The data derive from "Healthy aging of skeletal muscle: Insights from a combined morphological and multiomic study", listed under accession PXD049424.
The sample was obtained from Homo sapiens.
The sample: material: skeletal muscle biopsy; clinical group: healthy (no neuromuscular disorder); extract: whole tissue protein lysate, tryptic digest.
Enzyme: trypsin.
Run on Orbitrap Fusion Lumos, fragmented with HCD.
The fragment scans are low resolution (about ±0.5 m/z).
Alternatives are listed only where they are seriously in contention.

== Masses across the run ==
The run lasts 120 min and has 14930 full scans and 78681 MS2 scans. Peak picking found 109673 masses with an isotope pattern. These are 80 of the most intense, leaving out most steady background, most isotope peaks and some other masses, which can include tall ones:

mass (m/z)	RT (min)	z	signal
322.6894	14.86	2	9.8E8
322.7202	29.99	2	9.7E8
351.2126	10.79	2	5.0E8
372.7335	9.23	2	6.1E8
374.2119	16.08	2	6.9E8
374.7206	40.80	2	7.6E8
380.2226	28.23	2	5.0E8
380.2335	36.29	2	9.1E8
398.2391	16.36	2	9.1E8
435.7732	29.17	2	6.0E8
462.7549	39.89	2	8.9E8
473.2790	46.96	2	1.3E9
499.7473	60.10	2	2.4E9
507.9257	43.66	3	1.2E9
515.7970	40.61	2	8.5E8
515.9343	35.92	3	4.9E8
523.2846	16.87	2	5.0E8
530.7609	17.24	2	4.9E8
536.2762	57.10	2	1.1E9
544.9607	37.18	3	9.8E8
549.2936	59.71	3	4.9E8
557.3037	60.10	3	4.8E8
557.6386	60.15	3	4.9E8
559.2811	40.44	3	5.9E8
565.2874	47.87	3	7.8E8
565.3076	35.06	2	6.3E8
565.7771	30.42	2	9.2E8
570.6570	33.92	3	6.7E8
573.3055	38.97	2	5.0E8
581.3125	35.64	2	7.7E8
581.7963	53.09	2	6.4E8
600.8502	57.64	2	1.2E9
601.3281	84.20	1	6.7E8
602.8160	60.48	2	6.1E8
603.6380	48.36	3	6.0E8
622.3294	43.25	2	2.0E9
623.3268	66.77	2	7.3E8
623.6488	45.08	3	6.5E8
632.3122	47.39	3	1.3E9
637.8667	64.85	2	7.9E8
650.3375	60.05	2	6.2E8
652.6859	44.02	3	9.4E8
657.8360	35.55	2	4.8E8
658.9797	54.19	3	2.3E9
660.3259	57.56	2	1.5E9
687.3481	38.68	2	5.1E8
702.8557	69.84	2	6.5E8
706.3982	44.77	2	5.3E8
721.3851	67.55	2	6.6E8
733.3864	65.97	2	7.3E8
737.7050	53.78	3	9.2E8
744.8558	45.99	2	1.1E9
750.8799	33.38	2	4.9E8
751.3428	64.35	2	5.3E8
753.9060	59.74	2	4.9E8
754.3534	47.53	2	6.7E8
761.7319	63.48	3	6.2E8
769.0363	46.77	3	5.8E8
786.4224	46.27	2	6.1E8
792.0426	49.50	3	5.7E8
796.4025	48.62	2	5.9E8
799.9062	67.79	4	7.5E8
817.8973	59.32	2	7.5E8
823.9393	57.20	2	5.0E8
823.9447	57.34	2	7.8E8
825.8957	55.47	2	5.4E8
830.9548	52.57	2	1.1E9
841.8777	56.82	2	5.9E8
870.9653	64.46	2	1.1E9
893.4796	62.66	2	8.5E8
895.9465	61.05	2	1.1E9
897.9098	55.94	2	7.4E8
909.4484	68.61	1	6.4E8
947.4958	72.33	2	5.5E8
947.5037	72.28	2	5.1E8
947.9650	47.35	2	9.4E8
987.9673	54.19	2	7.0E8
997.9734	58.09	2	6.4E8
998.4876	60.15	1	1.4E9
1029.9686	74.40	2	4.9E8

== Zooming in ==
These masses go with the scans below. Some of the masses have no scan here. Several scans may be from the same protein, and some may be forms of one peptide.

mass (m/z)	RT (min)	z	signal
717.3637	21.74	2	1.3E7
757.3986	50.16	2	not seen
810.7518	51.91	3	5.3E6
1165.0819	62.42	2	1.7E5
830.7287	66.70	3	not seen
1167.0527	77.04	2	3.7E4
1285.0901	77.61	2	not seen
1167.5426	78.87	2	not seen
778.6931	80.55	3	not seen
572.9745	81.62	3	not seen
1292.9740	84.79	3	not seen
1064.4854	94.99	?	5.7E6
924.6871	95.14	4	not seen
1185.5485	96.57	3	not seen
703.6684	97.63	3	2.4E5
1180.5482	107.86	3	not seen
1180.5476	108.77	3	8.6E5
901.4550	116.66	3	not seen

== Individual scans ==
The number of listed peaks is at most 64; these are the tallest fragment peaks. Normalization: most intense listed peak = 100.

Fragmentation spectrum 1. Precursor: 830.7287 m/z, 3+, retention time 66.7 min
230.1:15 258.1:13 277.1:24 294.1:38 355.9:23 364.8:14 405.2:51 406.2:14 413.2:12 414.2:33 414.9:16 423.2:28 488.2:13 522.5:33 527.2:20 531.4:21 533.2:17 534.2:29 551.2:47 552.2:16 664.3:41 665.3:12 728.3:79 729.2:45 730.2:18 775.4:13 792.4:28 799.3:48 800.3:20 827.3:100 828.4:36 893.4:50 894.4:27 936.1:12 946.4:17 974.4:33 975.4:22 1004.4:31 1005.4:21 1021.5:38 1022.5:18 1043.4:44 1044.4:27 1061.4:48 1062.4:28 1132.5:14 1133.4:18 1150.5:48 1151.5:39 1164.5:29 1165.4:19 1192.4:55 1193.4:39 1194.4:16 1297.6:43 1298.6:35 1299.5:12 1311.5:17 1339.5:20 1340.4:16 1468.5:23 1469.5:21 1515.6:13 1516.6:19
Explained peaks: y2 +FK (294.1); y3 +E (423.2); y4 +Q (551.2); y5 +I (664.3); y6 +Q (792.4); y7 +T (893.4); y9 +EQ(+0.98) (1151.5); y10 +F (1298.6); y12 +SM (1516.6); y20 2+ (1132.5); b5 (413.2); b6 +N (527.2); b8 +SN (728.3); b8 2+ (364.8); b9 +V (827.3); b9 2+ (414.2); b10 +F (974.4); b10 2+ (488.2); b11 +S (1061.4); b11 2+ (531.4); b12 +M (1192.4); b13 +F (1339.5); b14 +E (1468.5); b15 2+ +Q(+0.98) (799.3); y2-NH3 (277.1); y4-H2O (533.2); y4-NH3 (534.2); y6-NH3 (775.4); y8-H2O (1004.4); y9-H2O (1133.4); b11-H2O (1043.4); a10 (946.4); y4 M+1 (552.2); y5 M+1 (665.3); b8 M+1 (729.2); b9 M+1 (828.4); y7 M+1 (894.4); b10 M+1 (975.4); b11-H2O M+1 (1044.4); b11 M+1 (1062.4); b12 M+1 (1193.4); y10 M+1 (1299.5); b13 M+1 (1340.4); b14 M+1 (1469.5)
Peptide: RAGGANSNVFSMFEQ(+0.98)TQIQEFK - 0.65; else RAGGANSN(+0.98)VFSMFEQTQIQEFK - 0.10; else RAGGANSNVFSMFEQTQIQEFK isolated at M+1 - 0.10

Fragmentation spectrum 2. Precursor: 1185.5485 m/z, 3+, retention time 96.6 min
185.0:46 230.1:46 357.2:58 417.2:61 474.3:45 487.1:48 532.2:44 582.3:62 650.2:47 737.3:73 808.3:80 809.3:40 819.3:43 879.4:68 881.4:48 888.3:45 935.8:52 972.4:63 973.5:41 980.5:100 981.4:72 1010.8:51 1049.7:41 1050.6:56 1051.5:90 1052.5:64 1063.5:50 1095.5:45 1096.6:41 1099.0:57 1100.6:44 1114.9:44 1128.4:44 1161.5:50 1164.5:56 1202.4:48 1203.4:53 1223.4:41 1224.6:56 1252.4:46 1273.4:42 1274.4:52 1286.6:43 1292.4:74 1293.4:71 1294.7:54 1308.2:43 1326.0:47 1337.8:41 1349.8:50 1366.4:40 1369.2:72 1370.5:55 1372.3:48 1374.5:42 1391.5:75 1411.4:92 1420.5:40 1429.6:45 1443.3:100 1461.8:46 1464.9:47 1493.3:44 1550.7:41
Explained peaks: y3 +QNR (417.2); y4 +D (532.2); y9 (1095.5); y10 +E (1224.6); y15 2+ (935.8); y20 2+ (1252.4); y21 2+ +M(+15.99) (1326.0); y22 2+ +S (1369.2)
Peptide: AGGANSNVFSM(+15.99)FEQTQIQEFKEAFTIMDQNR - 0.90

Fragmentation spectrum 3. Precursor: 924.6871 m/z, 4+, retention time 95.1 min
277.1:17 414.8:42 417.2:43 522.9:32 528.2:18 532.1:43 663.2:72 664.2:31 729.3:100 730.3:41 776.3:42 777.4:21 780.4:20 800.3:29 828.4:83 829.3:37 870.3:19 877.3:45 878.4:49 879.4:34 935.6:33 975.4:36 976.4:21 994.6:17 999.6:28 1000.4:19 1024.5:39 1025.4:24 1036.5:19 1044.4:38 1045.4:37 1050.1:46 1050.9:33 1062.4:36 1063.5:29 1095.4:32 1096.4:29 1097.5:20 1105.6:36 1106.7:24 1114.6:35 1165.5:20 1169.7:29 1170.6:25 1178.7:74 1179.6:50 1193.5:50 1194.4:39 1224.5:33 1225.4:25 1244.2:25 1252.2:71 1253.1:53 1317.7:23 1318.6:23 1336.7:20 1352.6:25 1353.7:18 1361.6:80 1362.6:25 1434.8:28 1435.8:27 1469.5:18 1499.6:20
Against scan 2, this peptide measures about 141.10 Da heavier. Recurring here: scan 2's y3, y4, y9, y10, y15 2+ and y20 2+.
Explained peaks: y3 +QNR (417.2); y4 +D (532.1); y5 +M (663.2); y6 +I (776.3); y7 +T (877.3); y8 +F (1024.5); y9 +A (1095.4); y10 +E (1224.5); y11 +K (1352.6); y12 +F (1499.6); y15 2+ +IQE (935.6); y16 2+ +Q (999.6); y17 2+ +T (1050.1); y19 2+ +EQ (1178.7); y20 2+ +F (1252.2); y21 2+ +M (1317.7); y22 2+ +S (1361.6); y23 2+ +F (1434.8); b6 (528.2); b8 +SN (729.3); b9 +V (828.4); b9 2+ (414.8); b10 +F (975.4); b11 +S (1062.4); b12 +M (1193.5); b14 +FE (1469.5); b24 2+ (1336.7); y19-H2O 2+ (1169.7); b11-H2O (1044.4); a9 (800.3); a12 (1165.5); y5 M+1 (664.2); b8 M+1 (730.3); y6 M+1 (777.4); b9 M+1 (829.3); b10 M+1 (976.4); y8 M+1 (1025.4); b11 M+1 (1063.5); b12 M+1 (1194.4); y10 M+1 (1225.4); y11 M+1 (1353.7)
Peptide: RAGGAN(+0.98)SNVFSMFEQTQIQEFKEAFTIMDQNR - 0.75; else RAGGANSN(+0.98)VFSMFEQTQIQEFKEAFTIMDQNR - 0.20
Positional isomers that this scan does not fully resolve.

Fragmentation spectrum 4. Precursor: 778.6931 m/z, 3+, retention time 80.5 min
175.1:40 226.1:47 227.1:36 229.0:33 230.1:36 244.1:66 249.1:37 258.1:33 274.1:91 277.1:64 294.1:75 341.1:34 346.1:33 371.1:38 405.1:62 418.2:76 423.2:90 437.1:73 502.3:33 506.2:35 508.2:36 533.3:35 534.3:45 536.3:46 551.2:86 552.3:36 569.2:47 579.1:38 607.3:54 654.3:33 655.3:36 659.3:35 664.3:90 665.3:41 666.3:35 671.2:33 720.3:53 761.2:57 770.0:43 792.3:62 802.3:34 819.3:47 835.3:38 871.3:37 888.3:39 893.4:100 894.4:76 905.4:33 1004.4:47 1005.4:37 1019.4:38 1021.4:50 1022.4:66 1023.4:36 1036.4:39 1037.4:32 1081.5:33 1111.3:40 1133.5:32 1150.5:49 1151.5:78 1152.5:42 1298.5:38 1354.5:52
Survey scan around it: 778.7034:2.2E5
Explained peaks: y2 +FK (294.1); y3 +E (423.2); y4 +Q (551.2); y5 +I (664.3); y6 +Q (792.3); y7 +T (893.4); y8 +Q(+0.98) (1022.4); y9 +E (1151.5); y10 +F (1298.5); b5 (371.1); b8 +SNV (671.2); b10 +FS (905.4); b11 +M (1036.4); b19 2+ (1021.4); y4 M+1 (552.3); y5 M+1 (665.3); y8 M+1 (1023.4); b11 M+1 (1037.4); y9 M+1 (1152.5)
Peptide: AGGANSNVFSMFEQ(+0.98)TQIQEFK - 0.40; else AGGANSNVFSMFEQTQ(+0.98)IQEFK - 0.30; else AGGANSNVFSMFEQTQIQ(+0.98)EFK - 0.10; else AGGANSN(+0.98)VFSMFEQTQIQEFK - 0.05
Positional isomers that this scan does not fully resolve.

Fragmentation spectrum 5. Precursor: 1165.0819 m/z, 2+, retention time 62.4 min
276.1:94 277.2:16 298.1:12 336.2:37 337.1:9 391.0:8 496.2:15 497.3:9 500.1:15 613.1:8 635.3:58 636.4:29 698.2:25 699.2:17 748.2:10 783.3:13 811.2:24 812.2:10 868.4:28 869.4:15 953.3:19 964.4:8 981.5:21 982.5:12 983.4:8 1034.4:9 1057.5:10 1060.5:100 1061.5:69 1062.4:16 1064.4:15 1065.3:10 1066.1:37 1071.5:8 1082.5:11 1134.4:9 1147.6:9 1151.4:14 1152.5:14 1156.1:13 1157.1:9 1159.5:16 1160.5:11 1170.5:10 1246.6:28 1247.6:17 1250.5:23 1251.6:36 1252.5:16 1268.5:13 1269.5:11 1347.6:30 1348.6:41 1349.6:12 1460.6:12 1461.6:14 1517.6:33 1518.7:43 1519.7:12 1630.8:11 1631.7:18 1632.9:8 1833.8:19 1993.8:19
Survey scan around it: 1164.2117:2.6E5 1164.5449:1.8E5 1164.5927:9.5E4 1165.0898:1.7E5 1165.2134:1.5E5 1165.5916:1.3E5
Explained peaks: y2 +TR (276.1); y3 +D (391.0); y5 +PF (635.3); y6 +I (748.2); y8 +TN(+0.98) (964.4); y9 +P (1061.5); y10 +V (1160.5); y11 +S (1247.6); y12 +T (1348.6); y13 +L (1461.6); y14 +G (1518.7); y15 +L (1631.7); y17 +SD (1833.8); y18 +C(+57.02) (1993.8); y19 2+ +H (1066.1); b3 +VVH (336.2); b4 +C(+57.02) (496.2); b6 +SD (698.2); b7 +L (811.2); b8 +G (868.4); b9 +L (981.5); b10 +T (1082.5); b12 +SV (1268.5); b10-H2O (1064.4); b11-H2O (1151.4); b12-H2O (1250.5); b13-H2O (1347.6); a7 (783.3); a9 (953.3); precursor-H2O 2+ (1156.1); y5 M+1 (636.4); b7 M+1 (812.2); b8 M+1 (869.4); b9 M+1 (982.5); y9 M+1 (1062.4); b10-H2O M+1 (1065.3); b12 M+1 (1269.5); y12 M+1 (1349.6); y14 M+1 (1519.7); y15 M+1 (1632.9)
Peptide: VVHC(+57.02)SDLGLTSVPTN(+0.98)IPFDTR - 0.85

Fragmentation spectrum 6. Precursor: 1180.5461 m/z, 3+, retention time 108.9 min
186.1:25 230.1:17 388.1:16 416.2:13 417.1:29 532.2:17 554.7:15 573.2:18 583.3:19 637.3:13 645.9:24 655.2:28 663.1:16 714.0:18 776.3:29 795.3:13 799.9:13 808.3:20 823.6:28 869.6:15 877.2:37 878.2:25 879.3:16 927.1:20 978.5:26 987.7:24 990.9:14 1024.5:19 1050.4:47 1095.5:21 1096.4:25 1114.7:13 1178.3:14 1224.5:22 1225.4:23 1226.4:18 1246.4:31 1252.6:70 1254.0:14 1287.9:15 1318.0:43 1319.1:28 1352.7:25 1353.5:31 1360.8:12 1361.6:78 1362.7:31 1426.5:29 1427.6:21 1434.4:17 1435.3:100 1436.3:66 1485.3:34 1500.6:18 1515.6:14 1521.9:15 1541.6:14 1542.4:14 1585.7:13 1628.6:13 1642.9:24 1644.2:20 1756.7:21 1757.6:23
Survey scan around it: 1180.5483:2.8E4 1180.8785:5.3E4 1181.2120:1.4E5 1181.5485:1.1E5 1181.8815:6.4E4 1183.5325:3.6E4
Explained peaks: y3 +QNR (417.1); y4 +D (532.2); y5 +M (663.1); y6 +I (776.3); y7 +T (877.2); y8 +F (1024.5); y9 +A (1095.5); y10 +E (1224.5); y13 +EFK (1628.6); y17 2+ (1050.4); y18 2+ +Q (1114.7); y20 2+ +FE (1252.6); y21 2+ +M (1318.0); y22 2+ +S (1361.6); y23 2+ +F (1435.3); y26 2+ +SNV (1585.7); b3 +AGG (186.1); y15-H2O 2+ (927.1); y11 or y22-H2O 2+ (1352.7); b15 or y25 2+ (1541.6); y7 M+1 (878.2)
Peptide: AGGANSNVFSMFEQTQIQ(+0.98)EFKEAFTIMDQNR - 0.45; else AGGANSNVFSMFEQ(+0.98)TQIQEFKEAFTIMDQNR - 0.30; else AGGANSNVFSMFEQTQ(+0.98)IQEFKEAFTIMDQNR - 0.20
Positional isomers that this scan does not fully resolve.

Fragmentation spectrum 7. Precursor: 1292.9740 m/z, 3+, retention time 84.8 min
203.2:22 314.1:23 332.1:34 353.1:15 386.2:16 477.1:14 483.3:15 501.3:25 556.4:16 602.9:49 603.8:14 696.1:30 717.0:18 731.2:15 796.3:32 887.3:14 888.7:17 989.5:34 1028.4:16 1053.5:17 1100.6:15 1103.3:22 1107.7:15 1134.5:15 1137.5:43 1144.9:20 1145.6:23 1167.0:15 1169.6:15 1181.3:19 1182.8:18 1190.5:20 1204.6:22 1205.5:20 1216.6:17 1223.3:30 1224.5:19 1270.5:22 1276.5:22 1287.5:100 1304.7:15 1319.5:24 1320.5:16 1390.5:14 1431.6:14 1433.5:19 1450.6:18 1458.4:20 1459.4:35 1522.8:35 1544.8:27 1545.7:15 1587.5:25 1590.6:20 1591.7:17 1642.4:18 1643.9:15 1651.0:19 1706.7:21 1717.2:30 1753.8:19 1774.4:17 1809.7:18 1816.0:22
Explained peaks: -
Peptide: unassigned

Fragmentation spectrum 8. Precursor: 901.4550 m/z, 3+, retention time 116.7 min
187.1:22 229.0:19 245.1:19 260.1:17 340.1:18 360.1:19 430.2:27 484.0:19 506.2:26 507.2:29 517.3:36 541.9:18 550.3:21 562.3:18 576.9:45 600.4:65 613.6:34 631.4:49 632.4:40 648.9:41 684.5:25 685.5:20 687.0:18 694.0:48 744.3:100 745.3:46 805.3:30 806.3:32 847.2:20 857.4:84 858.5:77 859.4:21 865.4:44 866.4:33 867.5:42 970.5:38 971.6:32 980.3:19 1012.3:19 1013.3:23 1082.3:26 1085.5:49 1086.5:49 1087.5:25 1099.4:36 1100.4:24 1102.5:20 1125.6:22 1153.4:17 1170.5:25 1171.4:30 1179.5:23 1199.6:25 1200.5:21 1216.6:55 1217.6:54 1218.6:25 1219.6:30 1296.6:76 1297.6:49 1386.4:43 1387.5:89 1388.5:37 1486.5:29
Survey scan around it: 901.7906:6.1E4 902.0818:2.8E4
Explained peaks: y2 +IK (260.1); y4 +GL (430.2); y5 +S (517.3); y6 +N (631.4); y7 +I (744.3); y8 +I (857.4); y9 +I (970.5); y10 +D (1085.5); y11 +M (1216.6); b4 (506.2); b7 +PFD (865.4); b8 +F (1012.3); b8 2+ (507.2); b9 +S (1099.4); b9 2+ (550.3); b10 +A (1170.5); b12 +TD (1386.4); b12 2+ (694.0); y11-NH3 (1199.6); b7-H2O (847.2); b9-NH3 (1082.3); b10-NH3 (1153.4); y3 2+ or b2 (187.1); y7 M+1 (745.3); b9 M+1 (1100.4); y11-NH3 M+1 (1200.5)
Peptide: EGYRPFDFSATDVMDIIINSGLIK isolated at M+1 - 0.70; else EGYRPFDFSATDVMDIIIN(+0.98)SGLIK - 0.15

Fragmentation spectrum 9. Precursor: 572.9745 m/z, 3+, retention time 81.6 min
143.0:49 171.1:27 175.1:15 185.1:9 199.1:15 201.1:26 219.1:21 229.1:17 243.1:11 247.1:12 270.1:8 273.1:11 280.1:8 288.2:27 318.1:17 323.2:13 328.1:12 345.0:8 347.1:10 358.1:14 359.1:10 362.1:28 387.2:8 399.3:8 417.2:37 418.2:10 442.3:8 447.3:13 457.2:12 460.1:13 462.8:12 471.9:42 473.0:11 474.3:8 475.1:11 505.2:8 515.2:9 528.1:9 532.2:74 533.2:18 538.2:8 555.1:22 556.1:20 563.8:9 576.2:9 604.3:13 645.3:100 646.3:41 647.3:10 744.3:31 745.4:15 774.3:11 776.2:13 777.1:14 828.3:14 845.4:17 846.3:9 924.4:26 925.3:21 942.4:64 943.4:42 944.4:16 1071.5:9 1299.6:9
Explained peaks: -
Peptide: none found

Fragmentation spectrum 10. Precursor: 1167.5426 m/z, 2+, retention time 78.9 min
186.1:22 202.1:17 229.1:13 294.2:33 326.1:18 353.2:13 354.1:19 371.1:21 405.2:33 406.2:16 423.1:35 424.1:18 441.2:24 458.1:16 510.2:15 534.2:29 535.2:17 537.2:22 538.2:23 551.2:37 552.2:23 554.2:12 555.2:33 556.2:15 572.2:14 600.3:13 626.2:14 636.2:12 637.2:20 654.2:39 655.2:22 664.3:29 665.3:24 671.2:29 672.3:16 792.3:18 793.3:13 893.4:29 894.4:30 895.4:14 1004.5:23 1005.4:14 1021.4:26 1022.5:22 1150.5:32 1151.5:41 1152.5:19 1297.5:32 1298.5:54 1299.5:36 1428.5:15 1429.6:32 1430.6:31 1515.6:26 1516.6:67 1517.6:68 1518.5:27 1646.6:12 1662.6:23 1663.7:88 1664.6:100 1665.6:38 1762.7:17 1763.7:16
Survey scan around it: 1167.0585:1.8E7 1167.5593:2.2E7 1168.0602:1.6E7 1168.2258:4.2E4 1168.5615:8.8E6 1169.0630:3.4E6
Explained peaks: y2 +FK (294.2); y3 +E (423.1); y4 +Q (551.2); y5 +I (664.3); y6 +Q(+0.98) (793.3); y7 +T (894.4); y8 +Q (1022.5); y9 +E (1151.5); y10 +F (1298.5); y11 +M (1429.6); y12 +S (1516.6); y13 +F (1663.7); y14 +V (1762.7); b3 +AGG (186.1); b5 +AN (371.1); b6 +S (458.1); b7 +N (572.2); b8 +V (671.2); y3-H2O (405.2); y4-NH3 (534.2); y8-H2O (1004.5); y13-NH3 (1646.6); b5-H2O (353.2); b5-NH3 (354.1); b6-NH3 (441.2); b7-H2O (554.2); b7-NH3 (555.2); b8-NH3 (654.2); a4 (229.1); b7-NH3 M+1 (556.2); b8-NH3 M+1 (655.2); b8 M+1 (672.3); y7 M+1 (895.4); y9 M+1 (1152.5); y10 M+1 (1299.5); y11 M+1 (1430.6); y12 M+1 (1517.6); y13 M+1 (1664.6); y14 M+1 (1763.7)
Peptide: AGGANSNVFSMFEQTQ(+0.98)IQEFK - 0.45; else AGGANSNVFSMFEQTQIQ(+0.98)EFK - 0.40; else AGGANSNVFSMFEQ(+0.98)TQIQEFK - 0.10
Positional isomers that this scan does not fully resolve.

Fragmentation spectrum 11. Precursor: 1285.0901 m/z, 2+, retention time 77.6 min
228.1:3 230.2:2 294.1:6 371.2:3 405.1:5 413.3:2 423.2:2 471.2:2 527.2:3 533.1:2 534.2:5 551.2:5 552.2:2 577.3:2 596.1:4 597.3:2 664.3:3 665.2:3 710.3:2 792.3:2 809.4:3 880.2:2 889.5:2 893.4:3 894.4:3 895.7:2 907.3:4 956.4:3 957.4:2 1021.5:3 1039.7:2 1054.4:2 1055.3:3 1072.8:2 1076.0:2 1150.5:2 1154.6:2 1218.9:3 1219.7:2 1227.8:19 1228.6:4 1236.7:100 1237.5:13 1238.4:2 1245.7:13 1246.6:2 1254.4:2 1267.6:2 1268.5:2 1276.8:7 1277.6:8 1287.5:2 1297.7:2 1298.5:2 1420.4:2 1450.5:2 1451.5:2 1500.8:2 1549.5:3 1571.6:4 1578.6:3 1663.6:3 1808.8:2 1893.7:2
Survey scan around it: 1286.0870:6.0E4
Explained peaks: y2 +FK (294.1); y3 +E (423.2); y4 +Q (551.2); y5 +I (664.3); y6 +Q (792.3); y7 +T (893.4); y8 +Q (1021.5); y9 +E (1150.5); y10 +F (1297.7); b2 +RA (228.1); b5 +GGA (413.3); b6 +N (527.2); b9 +S(+79.97)NV (907.3); b10 +F (1054.4); y3-H2O (405.1); y4-NH3 (534.2); b7-H3PO4 (596.1); b8-H3PO4 (710.3); b9-H3PO4 (809.4); b10-H3PO4 (956.4); b12-H2O (1254.4); b14-H3PO4 (1450.5); b15-H3PO4 (1578.6); y4 M+1 (552.2); b7-H3PO4 M+1 (597.3); b10-H3PO4 M+1 (957.4); y10 M+1 (1298.5)
Peptide: RAGGANS(+79.97)NVFSMFEQTQIQEFK - 0.80

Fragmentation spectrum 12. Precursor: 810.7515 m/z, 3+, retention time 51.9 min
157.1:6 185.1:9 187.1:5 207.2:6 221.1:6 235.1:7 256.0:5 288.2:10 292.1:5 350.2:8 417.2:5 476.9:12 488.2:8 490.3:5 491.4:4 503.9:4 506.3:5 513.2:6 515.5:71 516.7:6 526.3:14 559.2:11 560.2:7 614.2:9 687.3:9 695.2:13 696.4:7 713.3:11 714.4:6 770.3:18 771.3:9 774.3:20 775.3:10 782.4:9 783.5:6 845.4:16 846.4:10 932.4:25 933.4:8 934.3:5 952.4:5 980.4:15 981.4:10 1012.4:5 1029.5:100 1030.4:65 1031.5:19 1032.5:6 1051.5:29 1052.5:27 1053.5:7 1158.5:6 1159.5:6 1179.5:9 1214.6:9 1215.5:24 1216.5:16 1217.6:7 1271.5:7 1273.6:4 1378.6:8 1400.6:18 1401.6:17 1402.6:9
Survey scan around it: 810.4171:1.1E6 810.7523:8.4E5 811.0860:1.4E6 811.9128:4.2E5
Explained peaks: y2 +LR (288.2); y3 +E (417.2); y4 +A (488.2); y5 +A (559.2); y6 +Q (687.3); y7 +S (774.3); y8 +A (845.4); y9 +S (932.4); y10 +P (1029.5); y10 2+ (515.5); y11 +E (1158.5); y12 +G (1215.5); y13 +Y (1378.6); y15 2+ +IA (782.4); b4 (513.2); b5 +T (614.2); b6 +V (713.3); b7 +G (770.3); b9 +PI (980.4); b10 +A (1051.5); b10 2+ (526.3); b11 +Y (1214.6); b12 +G (1271.5); b13 +E (1400.6); y1-H2O (157.1); y10-NH3 (1012.4); b6-H2O (695.2); a2 (235.1); a9 (952.4); b6-H2O M+1 (696.4); b6 M+1 (714.4); b7 M+1 (771.3); y7 M+1 (775.3); y8 M+1 (846.4); y9 M+1 (933.4); b9 M+1 (981.4); y10 M+1 (1030.4); y12 M+1 (1216.5); b13 M+1 (1401.6)
Peptide: YVIHTVGPIAYGEPSASQAAELR isolated at M+1 - 0.90

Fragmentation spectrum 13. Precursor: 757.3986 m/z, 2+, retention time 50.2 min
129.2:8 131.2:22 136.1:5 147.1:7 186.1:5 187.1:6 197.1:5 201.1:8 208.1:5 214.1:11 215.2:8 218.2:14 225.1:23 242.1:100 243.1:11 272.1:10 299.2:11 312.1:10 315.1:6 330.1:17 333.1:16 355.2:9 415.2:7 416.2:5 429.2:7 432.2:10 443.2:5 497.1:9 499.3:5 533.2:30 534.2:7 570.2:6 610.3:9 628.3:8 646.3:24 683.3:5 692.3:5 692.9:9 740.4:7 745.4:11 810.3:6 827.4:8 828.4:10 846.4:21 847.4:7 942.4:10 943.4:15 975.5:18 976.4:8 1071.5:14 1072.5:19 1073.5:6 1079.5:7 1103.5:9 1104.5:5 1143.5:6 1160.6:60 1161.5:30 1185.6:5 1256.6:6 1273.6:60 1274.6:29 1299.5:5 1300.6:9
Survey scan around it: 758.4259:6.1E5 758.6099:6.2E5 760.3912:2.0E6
Explained peaks: y2 +PR (272.1); y4 +NI (499.3); y5 +A (570.2); y6 +L (683.3); y8 +GS (827.4); y9 +N(+0.98) (942.4); y10 +E (1071.5); y12 +DI (1299.5); b3 +ITD (330.1); b4 +I (443.2); y8-NH3 (810.3); b2-H2O (197.1); b3-H2O (312.1); a2 (187.1); a4 (415.2)
Peptide: ITDIEN(+0.98)GSLANIPR - 0.80

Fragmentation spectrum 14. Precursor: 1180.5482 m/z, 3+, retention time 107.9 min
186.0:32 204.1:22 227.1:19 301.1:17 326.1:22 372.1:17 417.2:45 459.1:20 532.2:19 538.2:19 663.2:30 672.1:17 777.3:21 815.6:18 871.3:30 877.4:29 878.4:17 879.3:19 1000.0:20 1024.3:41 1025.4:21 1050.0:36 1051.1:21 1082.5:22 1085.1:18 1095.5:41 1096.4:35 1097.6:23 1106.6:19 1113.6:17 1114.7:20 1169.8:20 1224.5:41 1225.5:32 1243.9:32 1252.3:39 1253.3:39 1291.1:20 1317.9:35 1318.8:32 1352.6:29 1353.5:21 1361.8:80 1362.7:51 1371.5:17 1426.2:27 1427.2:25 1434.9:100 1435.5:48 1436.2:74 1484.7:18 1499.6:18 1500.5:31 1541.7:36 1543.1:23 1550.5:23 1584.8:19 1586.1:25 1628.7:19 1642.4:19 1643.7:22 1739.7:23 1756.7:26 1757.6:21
Compared with scan 2, this peptide measures about 15.00 Da lighter. The peaks in common include scan 2's y3, y4, y9, y10 and y20 2+.
Explained peaks: y3 +QNR (417.2); y4 +D (532.2); y5 +M (663.2); y7 +TI (877.4); y8 +F (1024.3); y9 +A (1095.5); y10 +E (1224.5); y11 +K (1352.6); y12 +F (1499.6); y13 +E (1628.7); y14 +Q (1756.7); y16 2+ +QI (1000.0); y17 2+ +T (1050.0); y20 2+ +FEQ (1252.3); y21 2+ +M (1317.9); y23 2+ +FS (1434.9); y26 2+ +SNV (1584.8); y27 2+ +N(+0.98) (1642.4); b3 +AGG (186.0); b5 +AN(+0.98) (372.1); b6 +S (459.1); b8 +NV (672.1); y14-NH3 (1739.7); y7 M+1 (878.4); y8 M+1 (1025.4); y9 M+1 (1096.4); y10 M+1 (1225.5); y11 M+1 (1353.5); y14 M+1 (1757.6)
Peptide: AGGAN(+0.98)SNVFSMFEQTQIQEFKEAFTIMDQNR - 0.75; else AGGANSNVFSMFEQ(+0.98)TQIQEFKEAFTIMDQNR - 0.10
Positional isomers that this scan does not fully resolve.

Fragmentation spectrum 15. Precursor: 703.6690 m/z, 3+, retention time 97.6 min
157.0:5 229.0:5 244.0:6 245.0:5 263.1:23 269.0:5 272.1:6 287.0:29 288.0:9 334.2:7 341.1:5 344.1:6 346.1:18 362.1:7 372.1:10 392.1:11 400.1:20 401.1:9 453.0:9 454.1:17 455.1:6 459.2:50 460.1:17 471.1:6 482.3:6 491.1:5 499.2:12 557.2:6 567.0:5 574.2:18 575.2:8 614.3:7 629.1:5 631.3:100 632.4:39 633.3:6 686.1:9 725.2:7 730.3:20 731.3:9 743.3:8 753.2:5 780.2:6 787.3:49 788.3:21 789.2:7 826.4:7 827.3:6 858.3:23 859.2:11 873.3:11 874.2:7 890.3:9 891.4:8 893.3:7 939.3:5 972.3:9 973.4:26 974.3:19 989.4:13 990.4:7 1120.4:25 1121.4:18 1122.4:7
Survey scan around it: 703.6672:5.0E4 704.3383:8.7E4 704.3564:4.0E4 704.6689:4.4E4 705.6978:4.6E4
Explained peaks: y3 +GNR (346.1); y4 +I (459.2); y5 +D (574.2); y6 +G (631.3); y7 +V (730.3); y8 +G (787.3); y9 +A (858.3); y10 +D (973.4); y11 +F (1120.4); b3 +DGN (287.0); b4 +L (400.1); b5 +V (499.2); b7 +ED (743.3); b8 +F (890.3); b9 +V (989.4); y1-H2O (157.0); y2-NH3 (272.1); y5-NH3 (557.2); y6-NH3 (614.3); b3-H2O (269.0); b7-H2O (725.2); a4 or b7 2+ (372.1); b17-H2O 2+ or b8-NH3 (873.3); y4 M+1 (460.1); y5 M+1 (575.2); y6 M+1 (632.4); y7 M+1 (731.3); y8 M+1 (788.3); y9 M+1 (859.2); y10 M+1 (974.3); b9 M+1 (990.4); y11 M+1 (1121.4)
Peptide: DGNLVEDFVFDAGVGDIGNR - 0.99

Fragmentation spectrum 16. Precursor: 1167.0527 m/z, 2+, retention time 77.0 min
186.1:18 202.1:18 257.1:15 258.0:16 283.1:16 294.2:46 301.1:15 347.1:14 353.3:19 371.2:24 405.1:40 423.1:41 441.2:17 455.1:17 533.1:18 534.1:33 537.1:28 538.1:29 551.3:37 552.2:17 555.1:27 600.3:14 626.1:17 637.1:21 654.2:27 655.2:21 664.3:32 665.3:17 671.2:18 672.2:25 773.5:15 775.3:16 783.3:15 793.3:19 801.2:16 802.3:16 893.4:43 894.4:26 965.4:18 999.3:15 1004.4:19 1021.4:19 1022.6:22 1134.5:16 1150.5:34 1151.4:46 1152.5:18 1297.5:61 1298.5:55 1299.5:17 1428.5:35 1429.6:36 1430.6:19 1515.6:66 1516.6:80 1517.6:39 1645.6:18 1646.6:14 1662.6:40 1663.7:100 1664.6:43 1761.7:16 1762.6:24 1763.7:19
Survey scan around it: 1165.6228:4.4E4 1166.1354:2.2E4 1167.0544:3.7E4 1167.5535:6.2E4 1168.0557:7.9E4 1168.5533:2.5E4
Explained peaks: y2 +FK (294.2); y3 +E (423.1); y4 +Q (551.3); y5 +I (664.3); y7 +TQ (893.4); y8 +Q (1021.4); y9 +E (1150.5); y10 +F (1297.5); y11 +M (1428.5); y12 +S (1515.6); y13 +F (1662.6); y14 +V (1761.7); b4 (257.1); b5 +N (371.2); b8 +SNV (671.2); y3-H2O (405.1); y4-H2O (533.1); y4-NH3 (534.1); y6-NH3 (775.3); y8-NH3 (1004.4); y13-NH3 (1645.6); b7-NH3 (555.1); b8-NH3 (654.2); b9-NH3 (801.2); y4 M+1 (552.2); y5 M+1 (665.3); y7 M+1 (894.4); y10 M+1 (1298.5); y11 M+1 (1429.6); y13-NH3 M+1 (1646.6)
Peptide: AGGANSNVFSMFEQTQIQEFK - 0.99

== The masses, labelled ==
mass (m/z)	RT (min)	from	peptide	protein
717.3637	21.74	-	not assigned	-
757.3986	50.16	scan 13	ITDIEN(+0.98)GSLANIPR (uncertain)	ASPN, if the peptide is right
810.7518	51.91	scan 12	YVIHTVGPIAYGEPSASQAAELR isolated at M+1	MACROD1
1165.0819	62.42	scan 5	VVHC(+57.02)SDLGLTSVPTN(+0.98)IPFDTR	ASPN
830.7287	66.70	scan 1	RAGGANSNVFSMFEQ(+0.98)TQIQEFK (modification uncertain)	MYL2
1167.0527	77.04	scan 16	AGGANSNVFSMFEQTQIQEFK	MYL2
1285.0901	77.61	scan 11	RAGGANS(+79.97)NVFSMFEQTQIQEFK (uncertain)	MYL2, if the peptide is right
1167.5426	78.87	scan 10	AGGANSNVFSMFEQTQ(+0.98)IQEFK (site uncertain)	MYL2
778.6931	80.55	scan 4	AGGANSNVFSMFEQ(+0.98)TQIQEFK (site uncertain)	MYL2
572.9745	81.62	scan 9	not assigned	-
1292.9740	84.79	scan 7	not assigned	-
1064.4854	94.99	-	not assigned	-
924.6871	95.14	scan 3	RAGGAN(+0.98)SNVFSMFEQTQIQEFKEAFTIMDQNR (site uncertain)	MYL2
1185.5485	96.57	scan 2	AGGANSNVFSM(+15.99)FEQTQIQEFKEAFTIMDQNR	MYL2
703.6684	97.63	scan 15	DGNLVEDFVFDAGVGDIGNR	L2HGDH
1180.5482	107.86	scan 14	AGGAN(+0.98)SNVFSMFEQTQIQEFKEAFTIMDQNR (site uncertain)	MYL2
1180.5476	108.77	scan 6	AGGANSNVFSMFEQTQIQ(+0.98)EFKEAFTIMDQNR (site uncertain)	MYL2
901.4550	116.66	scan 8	EGYRPFDFSATDVMDIIINSGLIK isolated at M+1 (modification uncertain)	L2HGDH

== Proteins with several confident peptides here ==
- Scans 1, 2, 3, 4, 6, 10, 14 and 16: 4 peptides of Myosin regulatory light chain 2, ventricular/cardiac muscle isoform (MYL2, P10916). These scans cover residues 9-40 of its 166 residues. Scan 11 may belong here too.
- Scans 8 and 15: 2 peptides of L-2-hydroxyglutarate dehydrogenase, mitochondrial (L2HGDH, Q9H9P8). These scans cover residues 336-359 and 412-431 of its 463 residues.